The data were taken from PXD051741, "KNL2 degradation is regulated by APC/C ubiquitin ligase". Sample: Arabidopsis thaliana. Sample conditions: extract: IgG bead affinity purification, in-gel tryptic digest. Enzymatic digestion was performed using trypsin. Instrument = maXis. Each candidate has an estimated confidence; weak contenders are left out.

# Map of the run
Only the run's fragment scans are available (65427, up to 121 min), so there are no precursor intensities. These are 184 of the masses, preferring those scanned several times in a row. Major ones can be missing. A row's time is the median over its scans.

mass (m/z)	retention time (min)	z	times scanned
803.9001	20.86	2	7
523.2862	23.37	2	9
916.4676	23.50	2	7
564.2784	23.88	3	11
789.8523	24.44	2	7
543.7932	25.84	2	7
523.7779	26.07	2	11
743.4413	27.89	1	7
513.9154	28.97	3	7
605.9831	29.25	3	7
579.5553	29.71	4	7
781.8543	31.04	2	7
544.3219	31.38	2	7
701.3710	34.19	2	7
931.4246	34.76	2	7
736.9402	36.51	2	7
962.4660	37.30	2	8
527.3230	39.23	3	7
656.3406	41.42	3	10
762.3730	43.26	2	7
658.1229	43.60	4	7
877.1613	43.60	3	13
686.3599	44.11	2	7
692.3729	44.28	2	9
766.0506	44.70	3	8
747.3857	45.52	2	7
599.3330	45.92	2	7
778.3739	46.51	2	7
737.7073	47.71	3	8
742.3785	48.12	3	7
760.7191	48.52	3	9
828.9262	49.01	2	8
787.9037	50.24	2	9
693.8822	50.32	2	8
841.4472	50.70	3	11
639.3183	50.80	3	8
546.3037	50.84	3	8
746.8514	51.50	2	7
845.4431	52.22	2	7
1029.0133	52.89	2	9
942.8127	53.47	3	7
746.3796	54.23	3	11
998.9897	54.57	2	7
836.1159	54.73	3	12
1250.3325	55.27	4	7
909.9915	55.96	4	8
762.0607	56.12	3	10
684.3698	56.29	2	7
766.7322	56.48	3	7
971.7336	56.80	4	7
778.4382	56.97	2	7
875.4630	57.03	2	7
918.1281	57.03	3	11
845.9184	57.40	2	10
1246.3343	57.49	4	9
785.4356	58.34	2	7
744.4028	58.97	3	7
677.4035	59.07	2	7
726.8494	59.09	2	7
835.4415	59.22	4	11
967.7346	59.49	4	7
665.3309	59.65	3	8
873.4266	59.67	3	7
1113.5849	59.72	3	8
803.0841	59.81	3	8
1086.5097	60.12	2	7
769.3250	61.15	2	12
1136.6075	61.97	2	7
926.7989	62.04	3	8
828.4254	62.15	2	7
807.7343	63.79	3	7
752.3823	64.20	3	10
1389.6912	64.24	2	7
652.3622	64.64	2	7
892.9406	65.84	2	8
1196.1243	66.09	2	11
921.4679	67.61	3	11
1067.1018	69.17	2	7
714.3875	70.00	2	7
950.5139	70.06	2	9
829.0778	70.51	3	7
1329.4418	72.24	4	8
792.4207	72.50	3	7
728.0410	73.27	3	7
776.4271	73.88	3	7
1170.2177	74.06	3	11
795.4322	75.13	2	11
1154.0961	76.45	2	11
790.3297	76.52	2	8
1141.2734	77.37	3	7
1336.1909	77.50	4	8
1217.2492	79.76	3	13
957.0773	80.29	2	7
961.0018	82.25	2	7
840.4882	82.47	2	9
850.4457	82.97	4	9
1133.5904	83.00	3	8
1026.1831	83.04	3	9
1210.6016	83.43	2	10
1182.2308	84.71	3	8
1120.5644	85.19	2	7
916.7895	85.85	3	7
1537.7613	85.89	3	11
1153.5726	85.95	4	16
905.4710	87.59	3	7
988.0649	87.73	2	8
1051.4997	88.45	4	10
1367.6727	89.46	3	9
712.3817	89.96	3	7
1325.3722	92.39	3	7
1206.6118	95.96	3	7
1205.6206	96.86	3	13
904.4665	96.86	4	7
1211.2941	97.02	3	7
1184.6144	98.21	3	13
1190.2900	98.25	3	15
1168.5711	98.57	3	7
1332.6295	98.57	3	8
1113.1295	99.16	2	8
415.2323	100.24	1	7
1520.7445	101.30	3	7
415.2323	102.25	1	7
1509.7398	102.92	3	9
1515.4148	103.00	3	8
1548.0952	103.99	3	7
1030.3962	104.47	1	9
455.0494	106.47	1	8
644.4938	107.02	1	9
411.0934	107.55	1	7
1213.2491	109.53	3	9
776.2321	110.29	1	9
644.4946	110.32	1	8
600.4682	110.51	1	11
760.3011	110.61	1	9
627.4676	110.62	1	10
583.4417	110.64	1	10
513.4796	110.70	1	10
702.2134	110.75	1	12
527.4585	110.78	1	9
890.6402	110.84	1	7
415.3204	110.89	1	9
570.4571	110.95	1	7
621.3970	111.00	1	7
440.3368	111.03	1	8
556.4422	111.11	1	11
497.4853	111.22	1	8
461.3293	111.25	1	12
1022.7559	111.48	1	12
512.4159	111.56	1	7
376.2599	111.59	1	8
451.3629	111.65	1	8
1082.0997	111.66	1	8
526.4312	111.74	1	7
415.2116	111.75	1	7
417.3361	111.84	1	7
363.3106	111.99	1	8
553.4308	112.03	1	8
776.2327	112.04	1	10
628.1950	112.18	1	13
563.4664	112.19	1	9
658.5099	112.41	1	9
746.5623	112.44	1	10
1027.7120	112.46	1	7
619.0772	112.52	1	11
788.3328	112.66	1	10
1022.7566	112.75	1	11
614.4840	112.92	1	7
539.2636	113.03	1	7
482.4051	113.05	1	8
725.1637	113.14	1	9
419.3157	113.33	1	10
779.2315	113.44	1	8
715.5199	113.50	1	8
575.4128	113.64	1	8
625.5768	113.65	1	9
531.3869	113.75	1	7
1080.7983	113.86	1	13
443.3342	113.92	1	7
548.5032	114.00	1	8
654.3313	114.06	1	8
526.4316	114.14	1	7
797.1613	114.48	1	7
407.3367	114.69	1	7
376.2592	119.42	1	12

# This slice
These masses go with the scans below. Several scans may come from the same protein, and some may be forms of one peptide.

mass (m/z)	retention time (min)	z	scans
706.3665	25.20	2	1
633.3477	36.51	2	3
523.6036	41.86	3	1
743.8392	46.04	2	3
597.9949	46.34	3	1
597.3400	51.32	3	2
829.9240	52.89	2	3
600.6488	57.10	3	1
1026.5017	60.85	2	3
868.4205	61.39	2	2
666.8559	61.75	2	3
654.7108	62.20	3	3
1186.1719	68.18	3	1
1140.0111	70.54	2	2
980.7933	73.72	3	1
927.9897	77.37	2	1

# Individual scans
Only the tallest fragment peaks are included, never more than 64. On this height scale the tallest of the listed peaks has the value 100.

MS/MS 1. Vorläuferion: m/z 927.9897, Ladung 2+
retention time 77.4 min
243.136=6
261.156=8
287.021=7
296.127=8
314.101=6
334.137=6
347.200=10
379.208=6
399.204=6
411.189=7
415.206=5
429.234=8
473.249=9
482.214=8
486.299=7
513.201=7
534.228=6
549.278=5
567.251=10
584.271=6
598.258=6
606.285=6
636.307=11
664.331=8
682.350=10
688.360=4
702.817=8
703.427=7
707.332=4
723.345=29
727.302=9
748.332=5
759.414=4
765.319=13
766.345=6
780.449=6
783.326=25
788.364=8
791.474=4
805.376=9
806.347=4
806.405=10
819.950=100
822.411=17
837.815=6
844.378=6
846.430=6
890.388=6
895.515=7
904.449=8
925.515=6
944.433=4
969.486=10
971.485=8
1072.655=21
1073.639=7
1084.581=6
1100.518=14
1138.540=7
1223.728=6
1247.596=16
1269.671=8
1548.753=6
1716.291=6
Candidate: ESPPADWPAIAYVLLGR
Chance of being right: 0.55
Source protein: Anaphase-promoting complex subunit 1 (APC1, Q9FFF9), if the peptide is right
Explained peaks: y15^2 (819.950), b7 (783.326), y10 (1072.655), b7-H2O (765.319), internal PPADW (567.251), b4 (411.189), y7 (791.474)

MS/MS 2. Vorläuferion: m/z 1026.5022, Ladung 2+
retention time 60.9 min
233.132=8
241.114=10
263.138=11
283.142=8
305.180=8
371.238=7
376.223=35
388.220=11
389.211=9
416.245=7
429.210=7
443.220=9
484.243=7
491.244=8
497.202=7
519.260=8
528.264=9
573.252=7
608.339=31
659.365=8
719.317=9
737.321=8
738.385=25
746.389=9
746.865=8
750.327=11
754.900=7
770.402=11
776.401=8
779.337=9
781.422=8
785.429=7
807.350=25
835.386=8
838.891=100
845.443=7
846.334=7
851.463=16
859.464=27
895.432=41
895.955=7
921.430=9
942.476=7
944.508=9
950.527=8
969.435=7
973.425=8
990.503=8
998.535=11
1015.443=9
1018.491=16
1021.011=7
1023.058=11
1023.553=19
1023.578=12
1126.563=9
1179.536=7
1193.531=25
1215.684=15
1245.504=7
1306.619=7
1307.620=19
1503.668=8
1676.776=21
Candidate: YVLPSWLGESIGSGDGESAK
Chance of being right: 0.90
Source protein: Anaphase-promoting complex subunit 1 (APC1, Q9FFF9)
Explained peaks: y17^2 (838.891), y18^2 (895.432), b3 (376.223), b7 (859.464), y13 (1193.531), y9 (807.350), y17 (1676.776), b2 (263.138), y8 (750.327), b6 (746.389), y3 (305.180), y5 (491.244), y14 (1306.619)

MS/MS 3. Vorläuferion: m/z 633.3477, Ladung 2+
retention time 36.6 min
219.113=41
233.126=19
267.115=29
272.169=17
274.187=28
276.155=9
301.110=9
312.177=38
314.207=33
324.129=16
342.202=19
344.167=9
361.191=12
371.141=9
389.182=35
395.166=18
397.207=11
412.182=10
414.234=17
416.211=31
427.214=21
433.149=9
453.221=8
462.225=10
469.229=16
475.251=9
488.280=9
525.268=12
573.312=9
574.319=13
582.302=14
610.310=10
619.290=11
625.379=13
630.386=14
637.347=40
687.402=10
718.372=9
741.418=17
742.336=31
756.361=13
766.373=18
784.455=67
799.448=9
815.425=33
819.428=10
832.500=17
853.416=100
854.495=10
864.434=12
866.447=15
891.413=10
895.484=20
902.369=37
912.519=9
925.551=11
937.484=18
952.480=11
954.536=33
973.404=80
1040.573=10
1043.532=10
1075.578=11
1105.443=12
Candidate: SILVPSLEDHR
Chance of being right: 0.90
Source protein: Anaphase-promoting complex subunit 1 (APC1, Q9FFF9)
Explained peaks: y7 (853.416), y2 (312.177), b3 (314.207), y7^2 (427.214), y6 (756.361), y8 (952.480)

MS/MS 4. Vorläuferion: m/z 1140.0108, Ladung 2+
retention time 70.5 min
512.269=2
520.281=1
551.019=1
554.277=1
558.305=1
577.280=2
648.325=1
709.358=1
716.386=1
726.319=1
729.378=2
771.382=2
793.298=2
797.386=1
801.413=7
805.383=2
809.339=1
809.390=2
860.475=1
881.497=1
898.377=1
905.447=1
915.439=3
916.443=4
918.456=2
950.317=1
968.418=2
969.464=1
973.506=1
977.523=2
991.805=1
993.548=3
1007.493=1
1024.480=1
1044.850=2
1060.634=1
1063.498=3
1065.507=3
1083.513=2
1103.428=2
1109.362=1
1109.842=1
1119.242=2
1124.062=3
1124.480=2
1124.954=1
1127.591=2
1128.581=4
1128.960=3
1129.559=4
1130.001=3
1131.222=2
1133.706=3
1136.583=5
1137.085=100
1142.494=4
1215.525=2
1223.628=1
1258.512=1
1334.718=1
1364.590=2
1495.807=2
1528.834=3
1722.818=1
Candidate: SPDDSYQYFLFDPELTGER
Chance of being right: 0.90
Source protein: Anaphase-promoting complex subunit 1 (APC1, Q9FFF9)
Explained peaks: y7 (801.413), y8 (916.443), y9 (1063.498), b7 (793.298), b9 (1103.428)

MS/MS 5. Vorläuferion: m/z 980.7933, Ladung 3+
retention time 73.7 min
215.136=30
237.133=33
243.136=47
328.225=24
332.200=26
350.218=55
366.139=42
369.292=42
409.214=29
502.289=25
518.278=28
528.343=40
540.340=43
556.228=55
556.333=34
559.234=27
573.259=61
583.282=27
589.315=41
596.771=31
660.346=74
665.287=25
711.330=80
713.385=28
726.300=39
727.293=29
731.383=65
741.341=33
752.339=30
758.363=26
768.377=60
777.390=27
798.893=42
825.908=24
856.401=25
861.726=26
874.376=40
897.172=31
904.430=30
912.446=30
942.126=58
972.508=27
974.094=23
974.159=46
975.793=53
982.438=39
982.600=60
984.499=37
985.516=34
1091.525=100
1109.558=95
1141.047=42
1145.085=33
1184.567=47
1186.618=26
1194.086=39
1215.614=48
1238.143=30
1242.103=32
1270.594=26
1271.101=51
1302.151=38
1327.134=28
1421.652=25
Candidate: IEDTNSVDGSVIDGMEHIFNSYTQLR
Chance of being right: 0.60
Source protein: Anaphase-promoting complex subunit 1 (APC1, Q9FFF9), if the peptide is right
Explained peaks: y19^2 (1091.525), b5 (573.259), b5-NH3 (556.228), y21^2 (1184.567), b2 (243.136), y20^2 (1141.047), b8 (874.376), b7-H2O (741.341), a2 (215.136), y15^2 (912.446)

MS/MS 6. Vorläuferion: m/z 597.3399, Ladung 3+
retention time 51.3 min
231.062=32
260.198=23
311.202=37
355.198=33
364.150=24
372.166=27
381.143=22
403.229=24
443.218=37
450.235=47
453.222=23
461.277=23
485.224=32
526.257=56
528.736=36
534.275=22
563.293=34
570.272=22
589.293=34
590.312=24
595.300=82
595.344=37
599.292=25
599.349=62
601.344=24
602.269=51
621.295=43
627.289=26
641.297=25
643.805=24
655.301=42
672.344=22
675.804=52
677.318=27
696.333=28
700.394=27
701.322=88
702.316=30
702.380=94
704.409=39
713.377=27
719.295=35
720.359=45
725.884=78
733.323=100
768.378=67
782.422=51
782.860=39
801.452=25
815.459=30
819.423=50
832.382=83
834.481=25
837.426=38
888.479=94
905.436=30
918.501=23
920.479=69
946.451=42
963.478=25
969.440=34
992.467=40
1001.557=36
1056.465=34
Candidate: LLLPNTHISVIGEIDR
Chance of being right: 0.90
Source protein: Anaphase-promoting complex subunit 1 (APC1, Q9FFF9)
Explained peaks: y8 (888.479), y6 (702.380), y13^2 (725.884), y14^2 (782.422), y9 (1001.557), y5 (589.293), y7 (801.452), y3 (403.229)

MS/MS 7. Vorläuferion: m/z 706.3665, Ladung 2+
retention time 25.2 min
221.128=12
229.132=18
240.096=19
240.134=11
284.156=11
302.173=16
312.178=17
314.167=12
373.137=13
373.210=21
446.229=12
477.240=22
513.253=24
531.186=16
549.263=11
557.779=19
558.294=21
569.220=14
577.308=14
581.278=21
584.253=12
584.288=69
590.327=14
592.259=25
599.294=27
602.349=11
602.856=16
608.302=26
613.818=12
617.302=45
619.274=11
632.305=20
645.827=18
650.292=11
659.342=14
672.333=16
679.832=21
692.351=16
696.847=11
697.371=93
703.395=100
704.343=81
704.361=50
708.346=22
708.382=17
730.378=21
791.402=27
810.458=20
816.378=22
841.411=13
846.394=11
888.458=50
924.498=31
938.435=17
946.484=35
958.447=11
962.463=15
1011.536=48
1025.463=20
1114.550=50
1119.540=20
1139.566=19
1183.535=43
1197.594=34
Candidate: TLGESNLIANSHR
Chance of being right: 0.99
Source protein: Anaphase-promoting complex subunit 1 (APC1, Q9FFF9)
Explained peaks: y6 (697.371), y5 (584.288), y9 (1011.536), y11 (1197.594), y8 (924.498), y11^2 (599.294), y4 (513.253), y7 (810.458), y2 (312.178)

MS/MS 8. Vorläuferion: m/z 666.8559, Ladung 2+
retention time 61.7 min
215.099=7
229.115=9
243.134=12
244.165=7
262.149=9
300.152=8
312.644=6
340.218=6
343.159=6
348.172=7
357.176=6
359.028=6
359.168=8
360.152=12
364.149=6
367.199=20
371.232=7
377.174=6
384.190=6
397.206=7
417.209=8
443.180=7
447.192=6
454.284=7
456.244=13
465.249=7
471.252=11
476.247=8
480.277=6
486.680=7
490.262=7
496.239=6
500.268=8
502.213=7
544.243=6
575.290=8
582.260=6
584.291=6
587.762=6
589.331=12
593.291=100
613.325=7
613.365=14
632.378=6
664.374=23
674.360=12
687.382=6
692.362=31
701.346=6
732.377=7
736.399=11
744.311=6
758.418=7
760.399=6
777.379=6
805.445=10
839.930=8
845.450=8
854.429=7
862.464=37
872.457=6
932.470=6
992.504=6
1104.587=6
Candidate: LDLEGIVPFDSK
Chance of being right: 0.99
Source protein: Anaphase-promoting complex subunit 1 (APC1, Q9FFF9)
Explained peaks: y5 (593.291), y8 (862.464), y6 (692.362), y6-H2O (674.360), internal PFD (360.152), y7 (805.445), b2 (229.115), internal LEG (300.152), y5-H2O (575.290), y8-NH3 (845.450), y10 (1104.587), y4 (496.239)

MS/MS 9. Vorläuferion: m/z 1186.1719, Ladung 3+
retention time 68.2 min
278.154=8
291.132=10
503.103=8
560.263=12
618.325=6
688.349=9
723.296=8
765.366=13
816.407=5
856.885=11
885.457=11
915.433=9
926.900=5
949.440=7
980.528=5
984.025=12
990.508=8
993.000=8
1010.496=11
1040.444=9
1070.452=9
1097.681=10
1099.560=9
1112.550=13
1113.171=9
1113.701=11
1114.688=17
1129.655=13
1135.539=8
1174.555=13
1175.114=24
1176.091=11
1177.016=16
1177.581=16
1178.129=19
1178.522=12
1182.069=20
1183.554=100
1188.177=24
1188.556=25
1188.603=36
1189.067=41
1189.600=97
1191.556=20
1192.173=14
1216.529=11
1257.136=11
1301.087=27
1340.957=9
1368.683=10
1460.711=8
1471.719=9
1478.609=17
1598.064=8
Candidate: SPDDSYQYFLFDPELTGERDDADGNDANFSR
Chance of being right: 0.50
Source protein: Anaphase-promoting complex subunit 1 (APC1, Q9FFF9), if the peptide is right
Explained peaks: y23^2 (1301.087), b12 (1478.609), b10 (1216.529), y17^2 (926.900)

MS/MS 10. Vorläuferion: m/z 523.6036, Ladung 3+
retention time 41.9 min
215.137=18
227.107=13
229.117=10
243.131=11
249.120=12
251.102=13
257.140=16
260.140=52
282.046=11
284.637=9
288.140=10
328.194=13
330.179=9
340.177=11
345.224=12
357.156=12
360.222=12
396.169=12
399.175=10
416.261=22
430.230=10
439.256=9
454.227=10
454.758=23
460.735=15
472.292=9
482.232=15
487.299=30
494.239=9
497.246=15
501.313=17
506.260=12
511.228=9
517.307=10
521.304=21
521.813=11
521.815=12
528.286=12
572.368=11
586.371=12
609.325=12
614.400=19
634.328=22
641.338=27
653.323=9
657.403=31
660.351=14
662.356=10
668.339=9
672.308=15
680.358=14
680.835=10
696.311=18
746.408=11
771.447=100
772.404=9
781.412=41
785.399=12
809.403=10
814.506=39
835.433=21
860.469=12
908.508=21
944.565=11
Candidate: TWPEFHNAVAAGLR
Chance of being right: 0.99
Source protein: Anaphase-promoting complex subunit 1 (APC1, Q9FFF9)
Explained peaks: y8 (771.447), a2 (260.140), y7 (657.403), y5 (487.299), y12^2 (641.338), y9^2 (454.758), y4 (416.261), y9 (908.508), internal PEFHNA (696.311), y3-NH3 (328.194), y3 (345.224), y10^2 (528.286), y6 (586.371), internal FHN (399.175), internal PEFH (511.228)

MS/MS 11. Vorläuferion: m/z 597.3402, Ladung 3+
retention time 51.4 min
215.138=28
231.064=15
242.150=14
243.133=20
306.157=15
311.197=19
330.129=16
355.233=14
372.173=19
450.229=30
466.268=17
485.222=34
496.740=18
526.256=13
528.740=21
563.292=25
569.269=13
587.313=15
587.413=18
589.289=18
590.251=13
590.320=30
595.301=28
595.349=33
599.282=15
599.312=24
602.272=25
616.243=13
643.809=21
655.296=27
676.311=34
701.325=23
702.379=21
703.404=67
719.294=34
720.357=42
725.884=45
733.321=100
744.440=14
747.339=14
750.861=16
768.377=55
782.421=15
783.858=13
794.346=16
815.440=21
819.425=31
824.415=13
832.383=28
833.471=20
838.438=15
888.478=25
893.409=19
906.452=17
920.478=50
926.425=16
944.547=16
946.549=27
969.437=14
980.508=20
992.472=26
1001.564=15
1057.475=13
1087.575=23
The same precursor as scan 6 and at about the same time. The peaks in common include scan 6's y5, y6, y8, y9, y13^2 and y14^2.
Candidate: LLLPNTHISVIGEIDR
Chance of being right: 0.90
Source protein: Anaphase-promoting complex subunit 1 (APC1, Q9FFF9)
Explained peaks: y13^2 (725.884), y8 (888.478), y6 (702.379), y5 (589.289), y9 (1001.564), y14^2 (782.421)

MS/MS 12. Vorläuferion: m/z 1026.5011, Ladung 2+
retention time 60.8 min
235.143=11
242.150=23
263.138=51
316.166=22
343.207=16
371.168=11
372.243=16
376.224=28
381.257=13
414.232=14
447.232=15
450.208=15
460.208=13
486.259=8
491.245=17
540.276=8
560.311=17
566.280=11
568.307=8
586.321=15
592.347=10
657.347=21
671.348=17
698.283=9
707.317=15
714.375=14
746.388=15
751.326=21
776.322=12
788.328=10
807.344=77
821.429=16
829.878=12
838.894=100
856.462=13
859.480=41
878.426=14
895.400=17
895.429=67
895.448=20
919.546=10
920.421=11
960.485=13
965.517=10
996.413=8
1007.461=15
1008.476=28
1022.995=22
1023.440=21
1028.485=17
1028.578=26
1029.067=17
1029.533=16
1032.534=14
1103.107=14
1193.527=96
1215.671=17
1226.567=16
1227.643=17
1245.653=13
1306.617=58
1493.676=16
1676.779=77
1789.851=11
Same precursor as scan 2 and at about the same time. The peaks in common include that scan's b7, y5, y9, y13, y14, y17, y17^2 and y18^2.
Candidate: YVLPSWLGESIGSGDGESAK
Chance of being right: 0.90
Source protein: Anaphase-promoting complex subunit 1 (APC1, Q9FFF9)
Explained peaks: y17^2 (838.894), y13 (1193.527), y17 (1676.779), y9 (807.344), y18^2 (895.429), y14 (1306.617), b2 (263.138), b7 (859.480), b3 (376.224), b11-H2O (1227.643), b5 (560.311), y5 (491.245), b6 (746.388), y11 (1007.461), b11 (1245.653), y17-H2O^2 (829.878), y10 (920.421), a2 (235.143), y18 (1789.851), internal PSW (371.168)

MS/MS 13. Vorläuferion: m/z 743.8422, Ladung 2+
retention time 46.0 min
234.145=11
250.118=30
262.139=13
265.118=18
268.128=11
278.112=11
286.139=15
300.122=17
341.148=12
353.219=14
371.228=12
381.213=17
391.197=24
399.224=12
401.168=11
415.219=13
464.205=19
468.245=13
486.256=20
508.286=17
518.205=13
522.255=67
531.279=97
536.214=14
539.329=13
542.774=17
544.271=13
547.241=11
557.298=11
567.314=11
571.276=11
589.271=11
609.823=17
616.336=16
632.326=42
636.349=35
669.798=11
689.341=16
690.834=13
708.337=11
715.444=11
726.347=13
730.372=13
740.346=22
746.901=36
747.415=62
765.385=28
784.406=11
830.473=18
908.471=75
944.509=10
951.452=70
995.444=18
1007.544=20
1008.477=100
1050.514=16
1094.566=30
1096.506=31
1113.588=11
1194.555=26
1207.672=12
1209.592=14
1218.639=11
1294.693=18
Candidate: NYLTSEAWPYDK
Chance of being right: 0.90
Source protein: Anaphase-promoting complex subunit 1 (APC1, Q9FFF9)
Explained peaks: y4 (522.255), y9 (1096.506), a2 (250.118), b3 (391.197), y8 (995.444), y10 (1209.592), y2 (262.139), b2 (278.112), y5 (708.337)
Likely interfering peptide: EYWGGEEGASVFR/2 at m/z 743.84, with y4 (508.286), b4 (536.214), y6 (636.349), y7 (765.385), y9 (951.452), y10 (1008.477), y11 (1194.555)

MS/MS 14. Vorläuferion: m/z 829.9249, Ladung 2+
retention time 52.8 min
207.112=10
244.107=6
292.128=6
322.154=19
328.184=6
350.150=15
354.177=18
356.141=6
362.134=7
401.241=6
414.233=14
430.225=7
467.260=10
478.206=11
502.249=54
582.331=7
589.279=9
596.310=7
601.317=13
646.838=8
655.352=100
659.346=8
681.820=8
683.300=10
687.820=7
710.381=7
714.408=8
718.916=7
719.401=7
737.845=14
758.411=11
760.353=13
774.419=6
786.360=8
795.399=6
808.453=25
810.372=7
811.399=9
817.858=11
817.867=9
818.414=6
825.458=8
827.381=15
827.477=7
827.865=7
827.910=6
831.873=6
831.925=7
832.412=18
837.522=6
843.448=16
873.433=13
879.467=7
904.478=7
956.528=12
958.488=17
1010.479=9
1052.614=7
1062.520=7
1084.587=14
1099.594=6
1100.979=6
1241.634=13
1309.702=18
Candidate: YWPQQIELVPEEK
Chance of being right: 0.99
Source protein: a variant or close relative of Anaphase-promoting complex subunit 1 (APC1, Q9FFF9)
Explained peaks: y11^2 (655.352), y4 (502.249), a2 (322.154), y11 (1309.702), internal PQQ (354.177), y7 (843.448), b2 (350.150), y9 (1084.587), y5 (601.317), y8 (956.528), internal PQQI (467.260), y6 (714.408), y11-NH3^2 (646.838)

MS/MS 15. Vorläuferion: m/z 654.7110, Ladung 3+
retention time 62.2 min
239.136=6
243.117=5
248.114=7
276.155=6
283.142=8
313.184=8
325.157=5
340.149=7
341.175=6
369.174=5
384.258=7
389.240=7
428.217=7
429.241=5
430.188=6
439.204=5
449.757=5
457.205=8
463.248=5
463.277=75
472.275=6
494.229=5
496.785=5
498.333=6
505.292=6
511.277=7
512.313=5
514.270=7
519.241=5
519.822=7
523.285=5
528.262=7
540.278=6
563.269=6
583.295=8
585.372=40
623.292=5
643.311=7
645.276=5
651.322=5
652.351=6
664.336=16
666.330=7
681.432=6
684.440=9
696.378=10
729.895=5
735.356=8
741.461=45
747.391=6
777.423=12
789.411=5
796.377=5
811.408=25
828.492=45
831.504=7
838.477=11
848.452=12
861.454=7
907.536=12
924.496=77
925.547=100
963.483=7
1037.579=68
Candidate: FGLHQLDLLPSGVSLPLR
Chance of being right: 0.99
Source protein: Anaphase-promoting complex subunit 1 (APC1, Q9FFF9)
Explained peaks: y9 (925.547), b8 (924.496), y9^2 (463.277), b9 (1037.579), y8 (828.492), y7 (741.461), y5 (585.372), b7 (811.408), y9-H2O (907.536), b6 (696.378), y6 (684.440), b5 (583.295), internal PSGVS (428.217), y10^2 (519.822)

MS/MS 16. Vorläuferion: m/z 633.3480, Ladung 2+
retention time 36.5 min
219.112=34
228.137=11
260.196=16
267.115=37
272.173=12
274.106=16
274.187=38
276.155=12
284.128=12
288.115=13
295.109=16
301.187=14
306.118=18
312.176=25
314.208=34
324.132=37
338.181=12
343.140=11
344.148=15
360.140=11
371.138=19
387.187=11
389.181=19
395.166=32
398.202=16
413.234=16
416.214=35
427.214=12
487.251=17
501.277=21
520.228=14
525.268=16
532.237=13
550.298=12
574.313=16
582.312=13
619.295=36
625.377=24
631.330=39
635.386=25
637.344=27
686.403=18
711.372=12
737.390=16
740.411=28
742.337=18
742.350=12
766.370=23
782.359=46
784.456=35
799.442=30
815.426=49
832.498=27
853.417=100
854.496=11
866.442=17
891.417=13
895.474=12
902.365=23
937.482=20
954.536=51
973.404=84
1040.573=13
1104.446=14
The same precursor as scan 3 and at about the same time. The peaks in common include that scan's b3, y2, y7 and y7^2.
Candidate: SILVPSLEDHR
Chance of being right: 0.70
Source protein: Anaphase-promoting complex subunit 1 (APC1, Q9FFF9), if the peptide is right
Explained peaks: y7 (853.417), b3 (314.208), y2 (312.176), y7^2 (427.214)

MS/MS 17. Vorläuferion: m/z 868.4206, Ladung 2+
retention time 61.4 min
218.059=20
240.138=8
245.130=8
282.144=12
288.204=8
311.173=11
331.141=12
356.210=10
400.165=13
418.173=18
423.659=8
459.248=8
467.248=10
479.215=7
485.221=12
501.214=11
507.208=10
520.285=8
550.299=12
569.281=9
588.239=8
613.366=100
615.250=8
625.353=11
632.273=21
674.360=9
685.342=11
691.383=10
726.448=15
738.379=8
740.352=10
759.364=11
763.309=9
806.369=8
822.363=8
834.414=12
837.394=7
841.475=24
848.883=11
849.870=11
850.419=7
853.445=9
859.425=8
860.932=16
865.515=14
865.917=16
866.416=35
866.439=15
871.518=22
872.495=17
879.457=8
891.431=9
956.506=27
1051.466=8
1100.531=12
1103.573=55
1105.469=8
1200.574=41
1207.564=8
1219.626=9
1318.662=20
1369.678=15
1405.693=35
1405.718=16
Candidate: GC[+57.0215]LSTNFDDLPDLIR
Chance of being right: 0.99
Source protein: Anaphase-promoting complex subunit 1 (APC1, Q9FFF9)
Explained peaks: y5 (613.366), y9 (1103.573), y12 (1405.693), y8 (956.506), y7 (841.475), y11 (1318.662), b2 (218.059), b4 (418.173), y6 (726.448), b4-H2O (400.165), b3 (331.141), b5-H2O (501.214), b7-NH3 (763.309), b10-H2O (1105.469), b6-H2O (615.250), y2 (288.204)

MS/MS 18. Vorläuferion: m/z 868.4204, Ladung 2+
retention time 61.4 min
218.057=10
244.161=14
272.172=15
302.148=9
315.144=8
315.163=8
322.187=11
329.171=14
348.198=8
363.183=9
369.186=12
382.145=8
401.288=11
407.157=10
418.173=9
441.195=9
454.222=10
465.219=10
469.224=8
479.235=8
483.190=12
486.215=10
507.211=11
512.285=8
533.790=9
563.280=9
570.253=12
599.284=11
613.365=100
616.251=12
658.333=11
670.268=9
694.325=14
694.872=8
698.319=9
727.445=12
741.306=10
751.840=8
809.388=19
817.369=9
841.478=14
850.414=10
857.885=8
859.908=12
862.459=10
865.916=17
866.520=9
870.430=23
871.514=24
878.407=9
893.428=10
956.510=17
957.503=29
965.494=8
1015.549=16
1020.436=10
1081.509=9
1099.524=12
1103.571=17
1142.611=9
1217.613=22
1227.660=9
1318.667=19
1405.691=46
The same precursor as scan 17 and at about the same time. Recurring here: that scan's b2, b4, y5, y7, y8, y9, y11 and y12.
Candidate: GC[+57.0215]LSTNFDDLPDLIR
Chance of being right: 0.99
Source protein: Anaphase-promoting complex subunit 1 (APC1, Q9FFF9)
Explained peaks: y5 (613.365), y12 (1405.691), y10 (1217.613), y11 (1318.667), y8 (956.510), y9 (1103.571), y7 (841.478), prec-NH3^2 (859.908), b6-NH3 (616.251), y3 (401.288), b2 (218.057), b4 (418.173), internal DDLP (441.195)

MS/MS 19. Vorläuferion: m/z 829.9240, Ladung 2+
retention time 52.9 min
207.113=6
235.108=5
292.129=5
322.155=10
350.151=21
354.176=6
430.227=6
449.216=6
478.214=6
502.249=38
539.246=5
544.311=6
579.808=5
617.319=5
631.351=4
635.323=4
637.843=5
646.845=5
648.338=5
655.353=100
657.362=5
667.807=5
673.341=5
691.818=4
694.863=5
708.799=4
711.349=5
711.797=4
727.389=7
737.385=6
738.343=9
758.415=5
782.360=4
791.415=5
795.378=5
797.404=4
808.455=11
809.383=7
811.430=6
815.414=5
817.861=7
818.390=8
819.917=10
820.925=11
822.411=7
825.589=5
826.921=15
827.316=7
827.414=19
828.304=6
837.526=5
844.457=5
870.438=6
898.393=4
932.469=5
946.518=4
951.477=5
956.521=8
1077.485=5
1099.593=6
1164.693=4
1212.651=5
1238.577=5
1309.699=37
The same precursor as scan 14 and at about the same time. The peaks in common include that scan's b2, y4, y8, y11 and y11^2.
Candidate: YWPQQIELVPEEK
Chance of being right: 0.90
Source protein: a variant or close relative of Anaphase-promoting complex subunit 1 (APC1, Q9FFF9)
Explained peaks: y11^2 (655.353), y4 (502.249), y11 (1309.699), b2 (350.151), prec-H2O^2 (820.925), a2 (322.155), y8 (956.521), internal PQQ (354.176), y11-NH3^2 (646.845), y10 (1212.651)

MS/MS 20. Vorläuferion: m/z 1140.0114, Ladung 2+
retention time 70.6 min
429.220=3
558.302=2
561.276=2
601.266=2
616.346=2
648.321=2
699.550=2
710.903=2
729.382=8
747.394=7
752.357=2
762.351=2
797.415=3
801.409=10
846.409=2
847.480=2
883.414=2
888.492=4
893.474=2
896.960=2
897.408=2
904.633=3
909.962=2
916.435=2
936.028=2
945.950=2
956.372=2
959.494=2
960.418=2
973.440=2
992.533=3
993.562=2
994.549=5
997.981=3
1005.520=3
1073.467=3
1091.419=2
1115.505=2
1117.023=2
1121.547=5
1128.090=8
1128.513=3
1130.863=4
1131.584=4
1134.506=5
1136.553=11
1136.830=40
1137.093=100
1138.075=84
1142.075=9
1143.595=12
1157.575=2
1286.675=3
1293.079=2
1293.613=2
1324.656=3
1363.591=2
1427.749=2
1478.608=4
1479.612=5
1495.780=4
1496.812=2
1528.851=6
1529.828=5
Candidate: SPDDSYQYFLFDPELTGER
Chance of being right: 0.60
Source protein: Anaphase-promoting complex subunit 1 (APC1, Q9FFF9), if the peptide is right
Explained peaks: y7 (801.409), b12+i (1479.612), b12 (1478.608), y8 (916.435), b11 (1363.591)

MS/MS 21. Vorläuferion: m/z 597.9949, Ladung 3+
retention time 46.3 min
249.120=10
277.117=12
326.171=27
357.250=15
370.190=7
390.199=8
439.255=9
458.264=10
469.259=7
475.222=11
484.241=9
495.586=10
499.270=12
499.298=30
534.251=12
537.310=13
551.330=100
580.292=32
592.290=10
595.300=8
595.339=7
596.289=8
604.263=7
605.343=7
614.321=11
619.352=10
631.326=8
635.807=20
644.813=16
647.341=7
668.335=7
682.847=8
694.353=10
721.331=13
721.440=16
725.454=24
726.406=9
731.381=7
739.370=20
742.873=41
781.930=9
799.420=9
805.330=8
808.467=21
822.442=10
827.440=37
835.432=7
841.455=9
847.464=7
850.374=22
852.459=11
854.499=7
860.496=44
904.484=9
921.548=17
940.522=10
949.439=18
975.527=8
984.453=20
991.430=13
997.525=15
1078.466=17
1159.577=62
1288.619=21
Candidate: LPSQQNAIVNLDPNIR
Chance of being right: 0.90
Source protein: Anaphase-promoting complex subunit 1 (APC1, Q9FFF9)
Explained peaks: y4 (499.298), b7 (739.370), b8 (852.459), y5 (614.321), y8 (940.522), y7 (841.455), b6 (668.335), b8-NH3 (835.432)

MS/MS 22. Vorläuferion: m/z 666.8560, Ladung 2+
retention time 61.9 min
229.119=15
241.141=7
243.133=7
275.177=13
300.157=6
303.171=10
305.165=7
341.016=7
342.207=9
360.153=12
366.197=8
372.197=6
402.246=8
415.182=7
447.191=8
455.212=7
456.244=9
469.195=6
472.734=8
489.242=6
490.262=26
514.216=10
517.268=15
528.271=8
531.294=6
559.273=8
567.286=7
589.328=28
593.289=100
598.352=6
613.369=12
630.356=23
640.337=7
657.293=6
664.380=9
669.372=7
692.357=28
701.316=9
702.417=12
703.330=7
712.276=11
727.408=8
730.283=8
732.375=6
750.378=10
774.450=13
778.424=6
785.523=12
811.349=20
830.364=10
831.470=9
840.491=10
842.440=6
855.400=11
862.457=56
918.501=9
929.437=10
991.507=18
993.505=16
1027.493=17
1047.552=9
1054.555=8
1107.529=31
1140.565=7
Same precursor as scan 8 and at about the same time. Recurring here: scan 8's b2, y5, y6 and y8.
Candidate: LDLEGIVPFDSK
Chance of being right: 0.99
Source protein: Anaphase-promoting complex subunit 1 (APC1, Q9FFF9)
Explained peaks: y5 (593.289), y8 (862.457), y6 (692.357), y9 (991.507), b2 (229.119), internal PFD (360.153), b3 (342.207), b5 (528.271), internal DLEG (415.182), internal LEG (300.157)

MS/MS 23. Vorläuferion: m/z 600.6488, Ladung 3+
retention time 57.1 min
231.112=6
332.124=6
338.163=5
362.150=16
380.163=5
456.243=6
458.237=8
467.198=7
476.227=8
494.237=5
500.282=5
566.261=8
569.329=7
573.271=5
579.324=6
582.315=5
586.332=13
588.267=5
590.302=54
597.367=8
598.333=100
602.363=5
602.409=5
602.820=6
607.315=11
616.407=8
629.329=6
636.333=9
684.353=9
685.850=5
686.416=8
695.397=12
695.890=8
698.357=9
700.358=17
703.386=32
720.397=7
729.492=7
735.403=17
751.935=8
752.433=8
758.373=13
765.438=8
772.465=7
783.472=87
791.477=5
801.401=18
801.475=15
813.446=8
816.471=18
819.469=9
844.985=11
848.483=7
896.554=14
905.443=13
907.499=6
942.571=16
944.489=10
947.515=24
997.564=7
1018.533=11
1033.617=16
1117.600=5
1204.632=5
Candidate: VVSFYSVLFGDKPEGR
Chance of being right: 0.90
Source protein: Anaphase-promoting complex subunit 1 (APC1, Q9FFF9)
Explained peaks: y14^2 (801.401), y8 (905.443), y5 (586.332), y7 (758.373), y9 (1018.533), y12^2 (684.353), y4 (458.237), y11^2 (602.820), y10 (1117.600), y11 (1204.632)
Likely interfering peptide: LSVIENIHLPPTLLSR/3 at m/z 601.36, with y6 (686.416), y7 (783.472), y8 (896.554), y9 (1033.617)

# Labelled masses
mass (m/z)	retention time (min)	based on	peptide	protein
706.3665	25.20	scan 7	TLGESNLIANSHR	APC1
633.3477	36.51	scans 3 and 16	SILVPSLEDHR	APC1
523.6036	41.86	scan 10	TWPEFHNAVAAGLR	APC1
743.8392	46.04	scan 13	NYLTSEAWPYDK	APC1
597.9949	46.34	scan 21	LPSQQNAIVNLDPNIR	APC1
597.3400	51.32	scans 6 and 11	LLLPNTHISVIGEIDR	APC1
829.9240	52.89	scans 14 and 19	YWPQQIELVPEEK	a variant or close relative of APC1
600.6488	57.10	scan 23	VVSFYSVLFGDKPEGR	APC1
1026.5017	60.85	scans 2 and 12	YVLPSWLGESIGSGDGESAK	APC1
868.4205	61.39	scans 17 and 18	GC[+57.0215]LSTNFDDLPDLIR	APC1
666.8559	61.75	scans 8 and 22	LDLEGIVPFDSK	APC1
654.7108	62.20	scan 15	FGLHQLDLLPSGVSLPLR	APC1
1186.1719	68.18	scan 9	SPDDSYQYFLFDPELTGERDDADGNDANFSR (only a guess)	APC1, if the peptide is right
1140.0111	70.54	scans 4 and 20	SPDDSYQYFLFDPELTGER	APC1
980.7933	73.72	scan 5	IEDTNSVDGSVIDGMEHIFNSYTQLR (uncertain)	APC1, if the peptide is right
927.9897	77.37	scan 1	ESPPADWPAIAYVLLGR (uncertain)	APC1, if the peptide is right

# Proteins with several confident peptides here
- Scans 2, 3, 4, 6, 7, 8, 10, 11, 12, 13, 14, 15, 17, 18, 19, 21, 22 and 23: 13 peptides of Anaphase-promoting complex subunit 1 (APC1, Q9FFF9) or of its close relatives. Scans 1, 5, 9, 16 and 20 may belong here too.